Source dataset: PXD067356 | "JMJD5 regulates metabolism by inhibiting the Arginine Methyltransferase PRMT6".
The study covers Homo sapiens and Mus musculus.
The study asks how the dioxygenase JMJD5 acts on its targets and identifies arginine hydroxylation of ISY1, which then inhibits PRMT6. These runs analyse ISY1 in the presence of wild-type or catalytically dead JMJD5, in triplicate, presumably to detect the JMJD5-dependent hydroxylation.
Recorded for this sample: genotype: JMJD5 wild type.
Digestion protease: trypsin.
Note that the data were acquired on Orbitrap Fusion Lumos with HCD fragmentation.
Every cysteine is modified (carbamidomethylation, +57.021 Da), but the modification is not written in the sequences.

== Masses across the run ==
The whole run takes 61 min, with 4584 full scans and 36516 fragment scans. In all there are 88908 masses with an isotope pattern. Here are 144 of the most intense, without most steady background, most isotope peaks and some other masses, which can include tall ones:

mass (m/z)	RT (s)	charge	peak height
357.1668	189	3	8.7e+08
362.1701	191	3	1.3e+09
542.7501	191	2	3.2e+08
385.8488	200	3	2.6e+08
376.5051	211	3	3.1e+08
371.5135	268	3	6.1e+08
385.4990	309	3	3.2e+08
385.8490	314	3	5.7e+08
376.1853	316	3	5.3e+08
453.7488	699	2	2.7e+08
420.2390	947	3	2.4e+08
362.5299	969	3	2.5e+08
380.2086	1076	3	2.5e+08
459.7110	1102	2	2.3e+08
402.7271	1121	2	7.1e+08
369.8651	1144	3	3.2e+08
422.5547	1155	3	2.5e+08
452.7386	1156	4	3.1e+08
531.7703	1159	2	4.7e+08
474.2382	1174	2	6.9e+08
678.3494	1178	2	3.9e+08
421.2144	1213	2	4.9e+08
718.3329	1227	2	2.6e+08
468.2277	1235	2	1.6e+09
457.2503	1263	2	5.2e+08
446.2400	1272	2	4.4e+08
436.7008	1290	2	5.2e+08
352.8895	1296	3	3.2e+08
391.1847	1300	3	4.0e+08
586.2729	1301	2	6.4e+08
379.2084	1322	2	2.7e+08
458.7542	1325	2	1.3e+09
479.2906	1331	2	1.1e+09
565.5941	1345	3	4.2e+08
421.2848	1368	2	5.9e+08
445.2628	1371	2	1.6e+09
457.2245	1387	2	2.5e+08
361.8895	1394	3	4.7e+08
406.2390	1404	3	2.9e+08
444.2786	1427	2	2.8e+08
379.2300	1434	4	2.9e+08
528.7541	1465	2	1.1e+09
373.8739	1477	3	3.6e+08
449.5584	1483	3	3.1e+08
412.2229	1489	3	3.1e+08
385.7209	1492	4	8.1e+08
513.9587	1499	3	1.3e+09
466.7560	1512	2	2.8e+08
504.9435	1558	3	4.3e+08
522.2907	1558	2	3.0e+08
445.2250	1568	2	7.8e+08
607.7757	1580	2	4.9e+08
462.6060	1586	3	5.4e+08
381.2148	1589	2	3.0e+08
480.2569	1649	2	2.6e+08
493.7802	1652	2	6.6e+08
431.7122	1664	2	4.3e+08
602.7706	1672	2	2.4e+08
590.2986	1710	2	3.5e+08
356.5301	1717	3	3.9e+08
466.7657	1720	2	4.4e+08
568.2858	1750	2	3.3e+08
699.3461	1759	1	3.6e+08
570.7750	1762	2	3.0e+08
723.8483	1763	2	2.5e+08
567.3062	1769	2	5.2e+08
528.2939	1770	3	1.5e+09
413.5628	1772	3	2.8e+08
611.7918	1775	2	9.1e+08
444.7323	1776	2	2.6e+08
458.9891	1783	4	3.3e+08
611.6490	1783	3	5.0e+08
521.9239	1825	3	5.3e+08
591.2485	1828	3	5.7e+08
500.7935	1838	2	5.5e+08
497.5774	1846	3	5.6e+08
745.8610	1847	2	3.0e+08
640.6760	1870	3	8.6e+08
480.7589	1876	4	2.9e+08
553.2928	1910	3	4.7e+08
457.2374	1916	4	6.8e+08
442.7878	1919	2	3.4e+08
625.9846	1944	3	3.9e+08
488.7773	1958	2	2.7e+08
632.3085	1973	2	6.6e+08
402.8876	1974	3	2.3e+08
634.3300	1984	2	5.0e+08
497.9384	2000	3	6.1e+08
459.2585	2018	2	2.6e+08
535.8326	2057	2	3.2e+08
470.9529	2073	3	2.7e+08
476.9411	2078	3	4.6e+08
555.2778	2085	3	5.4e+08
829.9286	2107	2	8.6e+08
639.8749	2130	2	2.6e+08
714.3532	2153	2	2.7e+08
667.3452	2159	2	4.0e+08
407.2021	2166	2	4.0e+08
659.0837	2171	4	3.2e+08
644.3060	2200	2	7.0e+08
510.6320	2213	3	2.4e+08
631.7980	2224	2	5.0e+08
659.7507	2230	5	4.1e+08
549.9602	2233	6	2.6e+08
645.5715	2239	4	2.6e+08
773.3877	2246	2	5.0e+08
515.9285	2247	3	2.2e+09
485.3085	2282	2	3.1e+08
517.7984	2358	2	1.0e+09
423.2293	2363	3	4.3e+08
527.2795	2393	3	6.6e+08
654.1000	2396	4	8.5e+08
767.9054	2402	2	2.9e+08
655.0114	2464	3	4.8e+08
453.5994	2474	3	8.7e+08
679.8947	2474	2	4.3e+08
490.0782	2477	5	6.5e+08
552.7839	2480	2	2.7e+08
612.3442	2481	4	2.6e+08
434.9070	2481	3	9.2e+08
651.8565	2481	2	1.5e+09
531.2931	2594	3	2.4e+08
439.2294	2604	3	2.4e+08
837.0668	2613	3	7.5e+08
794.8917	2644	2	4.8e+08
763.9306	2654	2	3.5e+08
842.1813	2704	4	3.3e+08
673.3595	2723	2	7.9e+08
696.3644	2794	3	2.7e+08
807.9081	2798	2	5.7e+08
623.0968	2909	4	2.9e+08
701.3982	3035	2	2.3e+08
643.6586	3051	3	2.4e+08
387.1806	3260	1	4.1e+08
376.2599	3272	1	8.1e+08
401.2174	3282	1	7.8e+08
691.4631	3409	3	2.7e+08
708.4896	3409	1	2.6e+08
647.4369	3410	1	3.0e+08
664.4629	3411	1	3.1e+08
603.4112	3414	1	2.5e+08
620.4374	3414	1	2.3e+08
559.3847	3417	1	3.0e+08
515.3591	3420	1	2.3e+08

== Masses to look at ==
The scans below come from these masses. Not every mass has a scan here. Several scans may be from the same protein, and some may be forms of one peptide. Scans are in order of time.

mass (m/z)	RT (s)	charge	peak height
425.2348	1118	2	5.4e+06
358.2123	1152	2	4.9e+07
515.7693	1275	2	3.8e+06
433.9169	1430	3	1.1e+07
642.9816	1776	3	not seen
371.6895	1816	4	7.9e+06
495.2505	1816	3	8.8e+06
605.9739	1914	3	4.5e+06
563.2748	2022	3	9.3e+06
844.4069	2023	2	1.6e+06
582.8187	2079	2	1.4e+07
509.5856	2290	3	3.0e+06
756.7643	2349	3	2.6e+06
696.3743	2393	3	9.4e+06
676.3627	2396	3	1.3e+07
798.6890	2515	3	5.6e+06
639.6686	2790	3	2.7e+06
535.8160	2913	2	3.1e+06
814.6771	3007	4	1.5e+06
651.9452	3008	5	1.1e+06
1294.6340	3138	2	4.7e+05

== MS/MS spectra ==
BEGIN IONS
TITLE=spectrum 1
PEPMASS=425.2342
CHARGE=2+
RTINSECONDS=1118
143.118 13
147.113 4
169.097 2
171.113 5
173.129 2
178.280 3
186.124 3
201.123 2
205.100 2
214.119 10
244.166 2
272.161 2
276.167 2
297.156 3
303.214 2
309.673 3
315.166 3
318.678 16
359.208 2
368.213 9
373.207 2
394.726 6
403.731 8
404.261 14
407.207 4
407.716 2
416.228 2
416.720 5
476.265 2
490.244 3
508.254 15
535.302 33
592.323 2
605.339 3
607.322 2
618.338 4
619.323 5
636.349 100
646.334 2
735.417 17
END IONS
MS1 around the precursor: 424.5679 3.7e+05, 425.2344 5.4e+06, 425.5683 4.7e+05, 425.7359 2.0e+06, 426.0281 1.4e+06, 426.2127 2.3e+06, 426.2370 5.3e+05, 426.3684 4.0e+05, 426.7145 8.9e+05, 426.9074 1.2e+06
Sequence: (carb)-AVTMTRK
Certainty: 85%
Runners-up: n/a
Fragment assignments: {"y1": 147.113, "int VT-28": 173.129, "a2": 186.124, "int VT": 201.123, "b2": 214.119, "b3-18": 297.156, "y2": 303.214, "y5-18^2": 309.673, "b3": 315.166, "y5^2": 318.678, "y6-18^2": 359.208, "y6^2": 368.213, "y3": 404.261, "parent-18^2": 416.228, "parent-17^2": 416.720, "int TMTR": 490.244, "y4": 535.302, "y5-18": 618.338, "y5-17": 619.323, "y5": 636.349, "y6": 735.417}

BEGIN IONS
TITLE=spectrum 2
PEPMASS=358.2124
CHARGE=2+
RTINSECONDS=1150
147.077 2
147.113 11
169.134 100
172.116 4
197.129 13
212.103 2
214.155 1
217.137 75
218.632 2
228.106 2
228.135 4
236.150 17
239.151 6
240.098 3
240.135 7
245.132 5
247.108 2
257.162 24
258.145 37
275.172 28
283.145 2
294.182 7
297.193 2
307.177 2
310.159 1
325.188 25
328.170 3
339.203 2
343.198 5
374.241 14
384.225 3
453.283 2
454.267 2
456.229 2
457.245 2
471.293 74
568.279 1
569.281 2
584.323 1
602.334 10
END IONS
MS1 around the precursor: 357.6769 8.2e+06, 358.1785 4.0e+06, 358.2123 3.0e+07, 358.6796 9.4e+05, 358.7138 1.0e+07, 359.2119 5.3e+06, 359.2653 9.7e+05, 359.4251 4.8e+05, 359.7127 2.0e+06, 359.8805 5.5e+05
Sequence: LMVPAGK
Certainty: 25%
Runners-up: LMPVAGK [15%]
The peaks leave doubt about the order of one residue pair.
Fragment assignments for the leading candidate: {"y1": 147.113, "int VP-28": 169.134, "int VP": 197.129, "a2": 217.137, "y5^2": 236.150, "b2": 245.132, "y3-18": 257.162, "y3-17": 258.145, "y3": 275.172, "int VPAG": 325.188, "int MVP": 328.170, "y5-17": 454.267, "y5": 471.293, "y6": 602.334}

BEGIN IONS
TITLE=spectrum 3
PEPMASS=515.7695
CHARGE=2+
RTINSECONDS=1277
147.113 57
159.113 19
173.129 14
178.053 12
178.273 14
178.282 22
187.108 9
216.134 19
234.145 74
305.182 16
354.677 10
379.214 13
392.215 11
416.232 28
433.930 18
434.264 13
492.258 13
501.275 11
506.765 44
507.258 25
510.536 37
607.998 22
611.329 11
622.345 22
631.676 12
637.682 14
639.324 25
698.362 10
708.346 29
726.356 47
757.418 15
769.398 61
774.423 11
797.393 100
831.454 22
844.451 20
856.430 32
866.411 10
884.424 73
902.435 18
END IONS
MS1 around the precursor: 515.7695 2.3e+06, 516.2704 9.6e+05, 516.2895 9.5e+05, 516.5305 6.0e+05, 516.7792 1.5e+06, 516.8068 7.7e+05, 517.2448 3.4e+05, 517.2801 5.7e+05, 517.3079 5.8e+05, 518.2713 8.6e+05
Sequence: RFSTFSASK
Certainty: 99%
Runners-up: n/a
Fragment assignments: {"y1": 147.113, "y2-18": 216.134, "y2": 234.145, "y3": 305.182, "b6-18^2": 354.677, "y4": 392.215, "b4": 492.258, "parent-18^2": 506.765, "parent-17^2": 507.258, "a5": 611.329, "b5": 639.324, "a6": 698.362, "b6-18": 708.346, "b6": 726.356, "a7": 769.398, "b7": 797.393, "a8": 856.430, "b8-18": 866.411, "b8": 884.424}

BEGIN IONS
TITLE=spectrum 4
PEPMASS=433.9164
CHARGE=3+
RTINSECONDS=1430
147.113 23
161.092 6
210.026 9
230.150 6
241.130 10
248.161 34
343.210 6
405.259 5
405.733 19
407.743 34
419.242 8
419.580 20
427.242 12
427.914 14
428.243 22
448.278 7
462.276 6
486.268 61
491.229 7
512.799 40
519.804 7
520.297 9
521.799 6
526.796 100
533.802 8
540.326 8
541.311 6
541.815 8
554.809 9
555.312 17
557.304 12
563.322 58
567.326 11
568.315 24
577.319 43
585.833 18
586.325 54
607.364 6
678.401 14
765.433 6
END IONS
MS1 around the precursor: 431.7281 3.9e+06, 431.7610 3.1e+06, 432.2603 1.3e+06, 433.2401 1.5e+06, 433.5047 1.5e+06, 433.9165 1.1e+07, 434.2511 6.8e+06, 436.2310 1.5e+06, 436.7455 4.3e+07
Sequence: TRLDAPRLETK
Certainty: 99%
Runners-up: n/a
Fragment assignments: {"y1": 147.113, "y2-18": 230.150, "b2-17": 241.130, "y2": 248.161, "b7^2": 405.733, "y7^2": 407.743, "parent-18^3": 427.914, "parent-17^3": 428.243, "b8^2": 462.276, "b4": 486.268, "y9-18^2": 512.799, "y9^2": 521.799, "b9^2": 526.796, "b5": 557.304, "b10-18^2": 568.315, "b10^2": 577.319}

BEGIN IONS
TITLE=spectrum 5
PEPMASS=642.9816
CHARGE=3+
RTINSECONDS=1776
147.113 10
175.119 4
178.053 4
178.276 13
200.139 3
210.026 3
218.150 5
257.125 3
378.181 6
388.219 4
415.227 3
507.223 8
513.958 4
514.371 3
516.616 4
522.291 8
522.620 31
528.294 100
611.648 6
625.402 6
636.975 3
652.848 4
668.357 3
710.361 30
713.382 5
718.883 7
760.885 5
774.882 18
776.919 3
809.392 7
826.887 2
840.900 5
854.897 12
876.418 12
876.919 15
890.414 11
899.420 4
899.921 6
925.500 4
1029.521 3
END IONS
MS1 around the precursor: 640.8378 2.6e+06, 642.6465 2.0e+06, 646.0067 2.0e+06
Sequence: SGIRQMRLFSQDECAK isolated at M+1
Certainty: 90%
Runners-up: n/a
Fragment assignments: {"y1": 147.113, "y2-18": 200.139, "y2": 218.150, "y3": 378.181, "b7^2": 415.227, "y4": 507.223, "parent-17^3": 636.975, "b11^2": 652.848, "b12^2": 710.361, "b13^2": 774.882, "b14^2": 854.897, "b15^2": 890.414, "b8-17": 925.500}

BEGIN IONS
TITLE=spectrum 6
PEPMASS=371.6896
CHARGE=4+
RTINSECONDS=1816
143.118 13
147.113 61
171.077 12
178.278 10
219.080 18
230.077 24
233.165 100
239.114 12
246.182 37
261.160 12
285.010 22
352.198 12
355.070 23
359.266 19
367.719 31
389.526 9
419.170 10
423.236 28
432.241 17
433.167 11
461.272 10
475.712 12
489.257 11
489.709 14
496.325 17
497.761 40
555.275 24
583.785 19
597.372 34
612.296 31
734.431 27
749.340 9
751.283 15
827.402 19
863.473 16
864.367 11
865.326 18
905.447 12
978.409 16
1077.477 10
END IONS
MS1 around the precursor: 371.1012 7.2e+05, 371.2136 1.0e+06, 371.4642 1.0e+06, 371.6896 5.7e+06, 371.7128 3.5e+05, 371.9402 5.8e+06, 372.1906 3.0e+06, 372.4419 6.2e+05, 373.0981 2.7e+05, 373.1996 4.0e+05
Sequence: FLGGDMEHTHLVK
Certainty: 99%
Runners-up: n/a
Fragment assignments: {"y1": 147.113, "int GGD": 230.077, "a2": 233.165, "int HT": 239.114, "y2": 246.182, "b2": 261.160, "int THL": 352.198, "y3": 359.266, "y6^2": 367.719, "y10^3": 389.526, "y7-18^2": 423.236, "y7^2": 432.241, "int HTHL": 489.257, "y4": 496.325, "y8^2": 497.761, "y9^2": 555.275, "y10^2": 583.785, "y5": 597.372, "y11^2": 612.296, "y6": 734.431, "y7": 863.473}

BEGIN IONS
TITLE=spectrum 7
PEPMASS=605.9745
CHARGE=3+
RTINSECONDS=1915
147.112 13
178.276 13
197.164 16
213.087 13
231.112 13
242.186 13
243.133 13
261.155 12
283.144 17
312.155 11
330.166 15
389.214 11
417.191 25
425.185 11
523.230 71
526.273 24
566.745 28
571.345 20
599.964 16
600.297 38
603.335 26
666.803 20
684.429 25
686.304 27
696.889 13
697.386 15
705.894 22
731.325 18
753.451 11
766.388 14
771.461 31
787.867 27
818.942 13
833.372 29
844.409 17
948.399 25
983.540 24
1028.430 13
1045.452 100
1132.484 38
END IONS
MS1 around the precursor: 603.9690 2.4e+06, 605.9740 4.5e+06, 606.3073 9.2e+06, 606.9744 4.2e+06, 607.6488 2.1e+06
Sequence: KLIESLSPDFCHQNK
Certainty: 99%
Runners-up: n/a
Fragment assignments: {"y1": 147.112, "int PD": 213.087, "b2": 242.186, "int IE": 243.133, "y2": 261.155, "int IES-18": 312.155, "int IES": 330.166, "y3": 389.214, "y6^2": 417.191, "y8^2": 523.230, "y4": 526.273, "y9^2": 566.745, "b5": 571.345, "parent-18^3": 599.964, "parent-17^3": 600.297, "y11^2": 666.803, "b6": 684.429, "y5": 686.304, "y12^2": 731.325, "b7-18": 753.451, "b7": 771.461, "y13^2": 787.867, "y6": 833.372, "y14^2": 844.409, "y7": 948.399, "b9": 983.540, "y8-17": 1028.430, "y8": 1045.452, "y9": 1132.484}

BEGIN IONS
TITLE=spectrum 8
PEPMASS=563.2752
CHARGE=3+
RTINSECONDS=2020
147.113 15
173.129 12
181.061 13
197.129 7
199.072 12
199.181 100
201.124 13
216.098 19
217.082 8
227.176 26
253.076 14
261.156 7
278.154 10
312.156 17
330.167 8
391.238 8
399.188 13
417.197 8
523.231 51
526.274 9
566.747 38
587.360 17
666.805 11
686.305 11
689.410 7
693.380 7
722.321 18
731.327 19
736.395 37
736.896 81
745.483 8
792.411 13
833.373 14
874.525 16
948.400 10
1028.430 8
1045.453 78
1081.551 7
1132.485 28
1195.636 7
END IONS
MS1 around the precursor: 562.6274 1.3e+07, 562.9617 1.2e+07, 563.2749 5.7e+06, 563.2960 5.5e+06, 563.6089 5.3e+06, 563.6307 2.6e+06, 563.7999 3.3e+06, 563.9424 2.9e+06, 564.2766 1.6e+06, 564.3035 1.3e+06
Relative to scan 7, this peptide measures about 128.10 Da lighter. Recurring here: scan 7's y6, y7, y8, y8^2, y9, y9^2, y11^2 and y12^2.
Sequence: LIESLSPDFCHQNK
Certainty: 99%
Runners-up: n/a
Fragment assignments: {"y1": 147.113, "int SL-28": 173.129, "int ES-18": 199.072, "a2": 199.181, "int SL": 201.124, "int ES": 217.082, "b2": 227.176, "y2": 261.156, "int IES-18": 312.156, "int IES": 330.167, "int ESLS": 417.197, "y8^2": 523.231, "y4": 526.274, "y9^2": 566.747, "y11^2": 666.805, "y5": 686.305, "y12-18^2": 722.321, "y12^2": 731.327, "y6": 833.373, "y7": 948.400, "y8-17": 1028.430, "y8": 1045.453, "y9": 1132.485}

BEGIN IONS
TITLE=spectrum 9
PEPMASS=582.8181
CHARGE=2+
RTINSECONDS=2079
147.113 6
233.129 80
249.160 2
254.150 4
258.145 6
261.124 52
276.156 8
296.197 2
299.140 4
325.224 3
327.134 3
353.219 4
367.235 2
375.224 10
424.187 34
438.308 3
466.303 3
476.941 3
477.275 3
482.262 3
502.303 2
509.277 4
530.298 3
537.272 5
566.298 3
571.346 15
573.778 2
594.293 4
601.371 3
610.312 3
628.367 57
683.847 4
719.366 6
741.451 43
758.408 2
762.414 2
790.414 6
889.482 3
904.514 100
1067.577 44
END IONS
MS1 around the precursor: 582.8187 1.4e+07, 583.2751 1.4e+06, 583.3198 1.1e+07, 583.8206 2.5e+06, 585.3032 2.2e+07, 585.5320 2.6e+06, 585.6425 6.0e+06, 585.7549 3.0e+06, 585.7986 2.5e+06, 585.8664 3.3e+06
Sequence: PYYLGPVVEK
Certainty: 99%
Runners-up: n/a
Fragment assignments: {"y1": 147.113, "a2": 233.129, "int GPV": 254.150, "y2-18": 258.145, "b2": 261.124, "y2": 276.156, "int PVV": 296.197, "int YY-28": 299.140, "int YY": 327.134, "int GPVV": 353.219, "int LGPV": 367.235, "y3": 375.224, "b3": 424.187, "a4": 509.277, "b4": 537.272, "a5": 566.298, "y5": 571.346, "b5": 594.293, "y6": 628.367, "y7": 741.451, "a7": 762.414, "b7": 790.414, "b8": 889.482, "y8": 904.514, "y9": 1067.577}

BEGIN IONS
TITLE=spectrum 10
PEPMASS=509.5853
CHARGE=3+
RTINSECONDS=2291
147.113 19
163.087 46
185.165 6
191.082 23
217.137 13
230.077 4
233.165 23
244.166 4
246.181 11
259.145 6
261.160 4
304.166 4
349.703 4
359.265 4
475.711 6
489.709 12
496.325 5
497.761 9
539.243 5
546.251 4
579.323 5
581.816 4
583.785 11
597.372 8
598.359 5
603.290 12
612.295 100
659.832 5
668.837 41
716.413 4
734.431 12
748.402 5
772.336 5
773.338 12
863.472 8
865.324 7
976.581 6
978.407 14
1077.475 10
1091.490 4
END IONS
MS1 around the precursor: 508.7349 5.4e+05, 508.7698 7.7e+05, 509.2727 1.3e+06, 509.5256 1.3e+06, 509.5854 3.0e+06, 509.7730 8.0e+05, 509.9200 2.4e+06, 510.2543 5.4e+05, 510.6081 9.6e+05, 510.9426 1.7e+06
Relative to scan 6, the neutral mass is about 43.00 Da heavier. Recurring here: scan 6's y3, y4, y5, y6, y7, y8^2, y10^2 and y11^2. Moved by the same mass: that scan's b2 to 304.166.
Sequence: (carb)-FLGGDMEHTHLVK
Certainty: 90%
Runners-up: n/a
Fragment assignments: {"y1": 147.113, "a1": 163.087, "b1": 191.082, "int GGD": 230.077, "y2": 246.181, "b2": 304.166, "y3": 359.265, "y4": 496.325, "y8^2": 497.761, "y10^2": 583.785, "y5": 597.372, "y11-18^2": 603.290, "y11^2": 612.295, "y12-18^2": 659.832, "y12^2": 668.837, "y6": 734.431, "y7": 863.472}

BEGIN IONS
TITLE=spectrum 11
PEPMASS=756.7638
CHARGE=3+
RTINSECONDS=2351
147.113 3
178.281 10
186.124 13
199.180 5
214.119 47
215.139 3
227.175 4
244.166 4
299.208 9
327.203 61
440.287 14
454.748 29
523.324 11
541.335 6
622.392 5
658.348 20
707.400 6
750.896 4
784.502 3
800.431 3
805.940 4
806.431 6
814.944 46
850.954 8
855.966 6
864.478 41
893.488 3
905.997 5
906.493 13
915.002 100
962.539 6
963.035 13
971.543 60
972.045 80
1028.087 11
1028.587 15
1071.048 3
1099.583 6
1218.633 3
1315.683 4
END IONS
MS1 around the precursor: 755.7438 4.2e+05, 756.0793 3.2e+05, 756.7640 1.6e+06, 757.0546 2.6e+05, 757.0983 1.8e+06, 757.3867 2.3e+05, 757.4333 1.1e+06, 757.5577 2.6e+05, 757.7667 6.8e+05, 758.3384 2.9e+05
Sequence: (carb)-GLLLTVNTSSQNGRPGRTLIK
Certainty: 40%
Runners-up: n/a
Fragment assignments: {"y1": 147.113, "a2": 186.124, "int LL-28": 199.180, "b2": 214.119, "int LT": 215.139, "int LL": 227.175, "a3": 299.208, "b3": 327.203, "b4": 440.287, "b5-18": 523.324, "b5": 541.335, "b6-18": 622.392, "y13^2": 707.400, "y7": 784.502, "y15-18^2": 805.940, "y15-17^2": 806.431, "y15^2": 814.944, "y16-17^2": 855.966, "y16^2": 864.478, "y17-18^2": 905.997, "y17-17^2": 906.493, "y17^2": 915.002, "y18-18^2": 962.539, "y18-17^2": 963.035, "y18^2": 971.543, "y18^2 iso1": 972.045, "y19^2": 1028.087, "y19^2 iso1": 1028.587}

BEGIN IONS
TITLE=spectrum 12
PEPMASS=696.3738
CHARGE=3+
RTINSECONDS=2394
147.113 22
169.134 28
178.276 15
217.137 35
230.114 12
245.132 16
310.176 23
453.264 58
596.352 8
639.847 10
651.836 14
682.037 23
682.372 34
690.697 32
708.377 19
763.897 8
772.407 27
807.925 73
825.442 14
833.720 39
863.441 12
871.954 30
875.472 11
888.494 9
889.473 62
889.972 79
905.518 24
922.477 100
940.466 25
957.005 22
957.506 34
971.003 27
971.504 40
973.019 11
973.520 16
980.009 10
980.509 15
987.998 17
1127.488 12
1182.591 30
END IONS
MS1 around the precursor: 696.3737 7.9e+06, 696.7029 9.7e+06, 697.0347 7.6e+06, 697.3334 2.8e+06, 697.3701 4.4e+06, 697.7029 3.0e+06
Sequence: (carb)-VNGRPLEMIEPRTLQYK
Certainty: 35%
Runners-up: n/a
Fragment assignments: {"y1": 147.113, "y2": 310.176, "y7^2": 453.264, "int PRTLQ": 596.352, "y10^2": 639.847, "parent-17^3": 690.697, "b14^2": 825.442, "y7-17": 888.494, "b15^2": 889.473, "b15^2 iso1": 889.972, "y7": 905.518, "b8": 940.466, "b16^2": 971.003, "b16^2 iso1": 971.504, "y16^2": 973.019, "y16^2 iso1": 973.520, "b10": 1182.591}

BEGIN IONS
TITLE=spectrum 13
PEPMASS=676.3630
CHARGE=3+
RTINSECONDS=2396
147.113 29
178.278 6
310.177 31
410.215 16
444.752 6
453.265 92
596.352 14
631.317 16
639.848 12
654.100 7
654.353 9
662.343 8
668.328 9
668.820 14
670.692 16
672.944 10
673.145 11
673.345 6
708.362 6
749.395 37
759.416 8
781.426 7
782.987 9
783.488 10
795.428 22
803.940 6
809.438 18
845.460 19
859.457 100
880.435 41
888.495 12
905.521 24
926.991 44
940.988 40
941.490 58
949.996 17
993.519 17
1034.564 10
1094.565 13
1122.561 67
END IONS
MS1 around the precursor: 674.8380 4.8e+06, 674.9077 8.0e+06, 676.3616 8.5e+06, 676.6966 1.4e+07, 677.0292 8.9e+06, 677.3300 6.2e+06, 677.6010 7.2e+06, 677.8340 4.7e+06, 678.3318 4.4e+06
Sequence: VN(-nh3)GRPLEMIEPRTLQYK
Certainty: 70%
Runners-up: n/a
Fragment assignments: {"y1": 147.113, "y2": 310.177, "b4": 410.215, "y7-17^2": 444.752, "y7^2": 453.265, "int PRTLQ": 596.352, "y10^2": 639.848, "parent-17^3": 670.692, "b7": 749.395, "int PRTLQY": 759.416, "b14^2": 795.428, "y13^2": 809.438, "b15^2": 859.457, "b8": 880.435, "y7-17": 888.495, "y7": 905.521, "b16^2": 940.988, "b16^2 iso1": 941.490, "b9": 993.519, "y8": 1034.564, "a10": 1094.565, "b10": 1122.561}

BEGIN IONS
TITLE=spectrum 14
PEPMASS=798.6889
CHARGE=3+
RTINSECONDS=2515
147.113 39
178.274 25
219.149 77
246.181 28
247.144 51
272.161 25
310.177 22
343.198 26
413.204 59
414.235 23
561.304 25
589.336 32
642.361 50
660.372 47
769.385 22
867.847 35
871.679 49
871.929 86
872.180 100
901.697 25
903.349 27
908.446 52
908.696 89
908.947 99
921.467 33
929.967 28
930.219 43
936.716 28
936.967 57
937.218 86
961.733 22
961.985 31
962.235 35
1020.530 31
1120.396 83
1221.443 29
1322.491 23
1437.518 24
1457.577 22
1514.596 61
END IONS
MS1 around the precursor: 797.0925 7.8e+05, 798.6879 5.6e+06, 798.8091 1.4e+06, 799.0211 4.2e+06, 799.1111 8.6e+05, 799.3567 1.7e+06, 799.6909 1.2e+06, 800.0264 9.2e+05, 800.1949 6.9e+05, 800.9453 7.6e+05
Sequence: VFTGLAAPSLDTTGCCNHVDGMA
Certainty: 90%
Runners-up: n/a
Fragment assignments: {"a2": 219.149, "b2": 247.144, "int TGL": 272.161, "int TGLA": 343.198, "int PSLD": 413.204, "b6": 589.336, "b7-18": 642.361, "b7": 660.372, "y16^2": 867.847, "y8": 903.349, "y10": 1120.396, "y11": 1221.443, "y12": 1322.491, "y13": 1437.518}

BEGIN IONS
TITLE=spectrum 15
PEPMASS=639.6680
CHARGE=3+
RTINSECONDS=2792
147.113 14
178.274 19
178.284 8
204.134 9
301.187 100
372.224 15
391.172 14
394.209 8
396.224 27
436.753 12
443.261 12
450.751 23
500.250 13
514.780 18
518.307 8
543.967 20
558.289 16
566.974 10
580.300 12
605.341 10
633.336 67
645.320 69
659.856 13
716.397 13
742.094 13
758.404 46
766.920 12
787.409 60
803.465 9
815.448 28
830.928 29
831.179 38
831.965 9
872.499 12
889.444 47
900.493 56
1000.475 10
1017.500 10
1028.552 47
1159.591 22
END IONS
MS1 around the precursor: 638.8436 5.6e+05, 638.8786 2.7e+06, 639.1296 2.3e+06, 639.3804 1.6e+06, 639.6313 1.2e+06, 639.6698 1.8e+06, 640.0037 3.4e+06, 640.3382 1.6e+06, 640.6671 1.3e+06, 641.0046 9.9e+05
Sequence: DTRFIPGLQMLSDAAPGK
Certainty: 99%
Runners-up: n/a
Fragment assignments: {"y1": 147.113, "y2": 204.134, "y3": 301.187, "y4": 372.224, "b7^2": 394.209, "int PGLQ": 396.224, "y5": 443.261, "b8^2": 450.751, "y10-18^2": 500.250, "b9^2": 514.780, "int TRFI": 518.307, "y6": 558.289, "b10^2": 580.300, "a5": 605.341, "b5": 633.336, "y7": 645.320, "y8": 758.404, "b7": 787.409, "a8": 872.499, "y9": 889.444, "b8": 900.493, "y10-17": 1000.475, "y10": 1017.500, "b9": 1028.552, "b10": 1159.591}

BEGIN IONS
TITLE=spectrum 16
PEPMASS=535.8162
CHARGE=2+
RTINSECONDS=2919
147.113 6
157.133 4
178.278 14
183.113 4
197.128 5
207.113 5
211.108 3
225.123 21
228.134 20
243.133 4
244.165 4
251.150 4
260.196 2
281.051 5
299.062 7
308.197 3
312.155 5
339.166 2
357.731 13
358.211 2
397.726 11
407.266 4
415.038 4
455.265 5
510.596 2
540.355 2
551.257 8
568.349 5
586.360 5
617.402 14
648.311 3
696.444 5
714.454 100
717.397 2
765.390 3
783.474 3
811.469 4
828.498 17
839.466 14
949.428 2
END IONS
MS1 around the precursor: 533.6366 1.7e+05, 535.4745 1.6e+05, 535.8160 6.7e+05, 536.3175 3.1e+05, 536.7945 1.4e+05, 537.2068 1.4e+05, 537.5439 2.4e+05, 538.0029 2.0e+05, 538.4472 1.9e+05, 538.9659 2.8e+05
Sequence: (ac)-SLNPPIFLK
Certainty: 99%
Runners-up: n/a
Fragment assignments: {"y1": 147.113, "b2-18": 225.123, "int LN": 228.134, "b2": 243.133, "y2": 260.196, "int PPI": 308.197, "b3-18": 339.166, "y6^2": 357.731, "int PIF": 358.211, "y3": 407.266, "int PPIF": 455.265, "int PPIFL": 568.349, "y5": 617.402, "y6": 714.454, "y7-17": 811.469, "y7": 828.498}

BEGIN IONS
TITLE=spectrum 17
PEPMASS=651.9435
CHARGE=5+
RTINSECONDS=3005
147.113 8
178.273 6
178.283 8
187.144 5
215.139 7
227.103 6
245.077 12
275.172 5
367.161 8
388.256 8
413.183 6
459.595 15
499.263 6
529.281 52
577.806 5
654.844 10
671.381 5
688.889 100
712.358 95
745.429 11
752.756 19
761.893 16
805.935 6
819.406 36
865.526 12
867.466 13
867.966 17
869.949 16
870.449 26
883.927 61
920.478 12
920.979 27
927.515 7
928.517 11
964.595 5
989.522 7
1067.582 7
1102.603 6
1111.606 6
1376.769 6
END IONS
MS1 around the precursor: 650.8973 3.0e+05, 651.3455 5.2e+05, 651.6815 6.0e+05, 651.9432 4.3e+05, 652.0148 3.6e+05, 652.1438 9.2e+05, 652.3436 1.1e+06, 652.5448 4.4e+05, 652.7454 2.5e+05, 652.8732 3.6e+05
Sequence: RGPGQERLYPPGDVDEIPEWVHQLVIQK
Certainty: 90%
Runners-up: n/a
Fragment assignments: {"y1": 147.113, "int PE": 227.103, "int DE": 245.077, "y2": 275.172, "int PPGD": 367.161, "y3": 388.256, "int PEW": 413.183, "y11^3": 459.595, "b9^2": 529.281, "b10^2": 577.806, "b12^2": 654.844, "y11^2": 688.889, "b13^2": 712.358, "y12^2": 745.429, "b14^2": 761.893, "b15^2": 819.406, "y7": 865.526, "y14^2": 867.466, "y14^2 iso1": 867.966, "b16^2": 883.927, "y8": 964.595, "y11": 1376.769}

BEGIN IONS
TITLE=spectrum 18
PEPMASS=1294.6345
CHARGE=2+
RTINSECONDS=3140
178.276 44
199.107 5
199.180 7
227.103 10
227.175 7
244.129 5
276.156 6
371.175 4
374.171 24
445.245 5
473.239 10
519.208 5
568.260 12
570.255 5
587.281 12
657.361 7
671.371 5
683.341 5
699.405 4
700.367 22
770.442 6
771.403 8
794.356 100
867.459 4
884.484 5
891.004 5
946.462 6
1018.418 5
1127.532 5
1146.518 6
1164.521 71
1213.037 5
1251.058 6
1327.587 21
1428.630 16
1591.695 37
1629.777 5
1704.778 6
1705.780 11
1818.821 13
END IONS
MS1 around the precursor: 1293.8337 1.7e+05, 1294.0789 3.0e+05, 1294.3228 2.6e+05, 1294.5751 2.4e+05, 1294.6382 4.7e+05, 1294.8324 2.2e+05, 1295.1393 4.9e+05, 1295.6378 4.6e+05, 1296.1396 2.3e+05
Sequence: LLAPEFVNIYTYPCIPEYEEK
Certainty: 99%
Runners-up: n/a
Fragment assignments: {"int PE-28": 199.107, "a2": 199.180, "int PE": 227.103, "b2": 227.175, "y2": 276.156, "int PCI": 371.175, "int PEF": 374.171, "int PEFV": 473.239, "int PEYE": 519.208, "y4": 568.260, "int PEFVN": 587.281, "b6": 671.371, "int PEFVNI": 700.367, "b7": 770.442, "y6": 794.356, "b8-17": 867.459, "b8": 884.484, "y9-18": 1146.518, "y9": 1164.521, "y10": 1327.587, "y11": 1428.630, "y12": 1591.695, "y13": 1704.778, "y13 iso1": 1705.780, "y14": 1818.821}

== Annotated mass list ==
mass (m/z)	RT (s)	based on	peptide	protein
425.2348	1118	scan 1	(carb)-AVTMTRK	WDCP
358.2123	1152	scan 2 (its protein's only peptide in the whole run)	LMVPAGK (only a guess)	Dhrs1, if the peptide is right (rests on one peptide)
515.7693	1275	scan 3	RFSTFSASK	CAMSAP1
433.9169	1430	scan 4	TRLDAPRLETK	ALKBH5
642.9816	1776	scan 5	SGIRQMRLFSQDECAK isolated at M+1	ALKBH5
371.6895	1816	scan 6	FLGGDMEHTHLVK	IK
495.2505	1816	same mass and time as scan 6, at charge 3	FLGGDMEHTHLVK	IK
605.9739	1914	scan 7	KLIESLSPDFCHQNK	WDCP
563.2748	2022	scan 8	LIESLSPDFCHQNK	WDCP
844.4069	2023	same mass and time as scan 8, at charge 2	LIESLSPDFCHQNK	WDCP
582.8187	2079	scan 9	PYYLGPVVEK	WDCP
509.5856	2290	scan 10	(carb)-FLGGDMEHTHLVK	IK
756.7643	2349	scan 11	(carb)-GLLLTVNTSSQNGRPGRTLIK (only a guess)	WDCP, if the peptide is right
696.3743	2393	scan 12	(carb)-VNGRPLEMIEPRTLQYK (only a guess)	RPS16, if the peptide is right
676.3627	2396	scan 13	VN(-nh3)GRPLEMIEPRTLQYK (uncertain)	RPS16, if the peptide is right
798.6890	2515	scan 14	VFTGLAAPSLDTTGCCNHVDGMA	WDCP
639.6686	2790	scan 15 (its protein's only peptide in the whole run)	DTRFIPGLQMLSDAAPGK	TFB1M (rests on one peptide)
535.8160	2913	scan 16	(ac)-SLNPPIFLK	DTWD1
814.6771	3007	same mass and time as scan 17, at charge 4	RGPGQERLYPPGDVDEIPEWVHQLVIQK	ALKBH5
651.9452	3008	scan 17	RGPGQERLYPPGDVDEIPEWVHQLVIQK	ALKBH5
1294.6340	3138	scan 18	LLAPEFVNIYTYPCIPEYEEK	DTWD1

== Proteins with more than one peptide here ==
- Scans 1, 7, 8, 9 and 14: 5 peptides of WD repeat and coiled-coil-containing protein (WDCP, Q9H6R7). These scans cover residues 327-333, 462-476, 608-617 and 699-721 of its 721 residues. Scan 11 may belong here too.
- Scans 4, 5 and 17: 3 peptides of RNA demethylase ALKBH5 (ALKBH5, Q6P6C2). These scans cover residues 87-102, 148-175 and 285-295 of its 394 residues.
- Scans 16 and 18: 2 peptides of tRNA-uridine aminocarboxypropyltransferase 1 (DTWD1, Q8N5C7). These scans cover residues 2-10 and 113-133 of its 304 residues.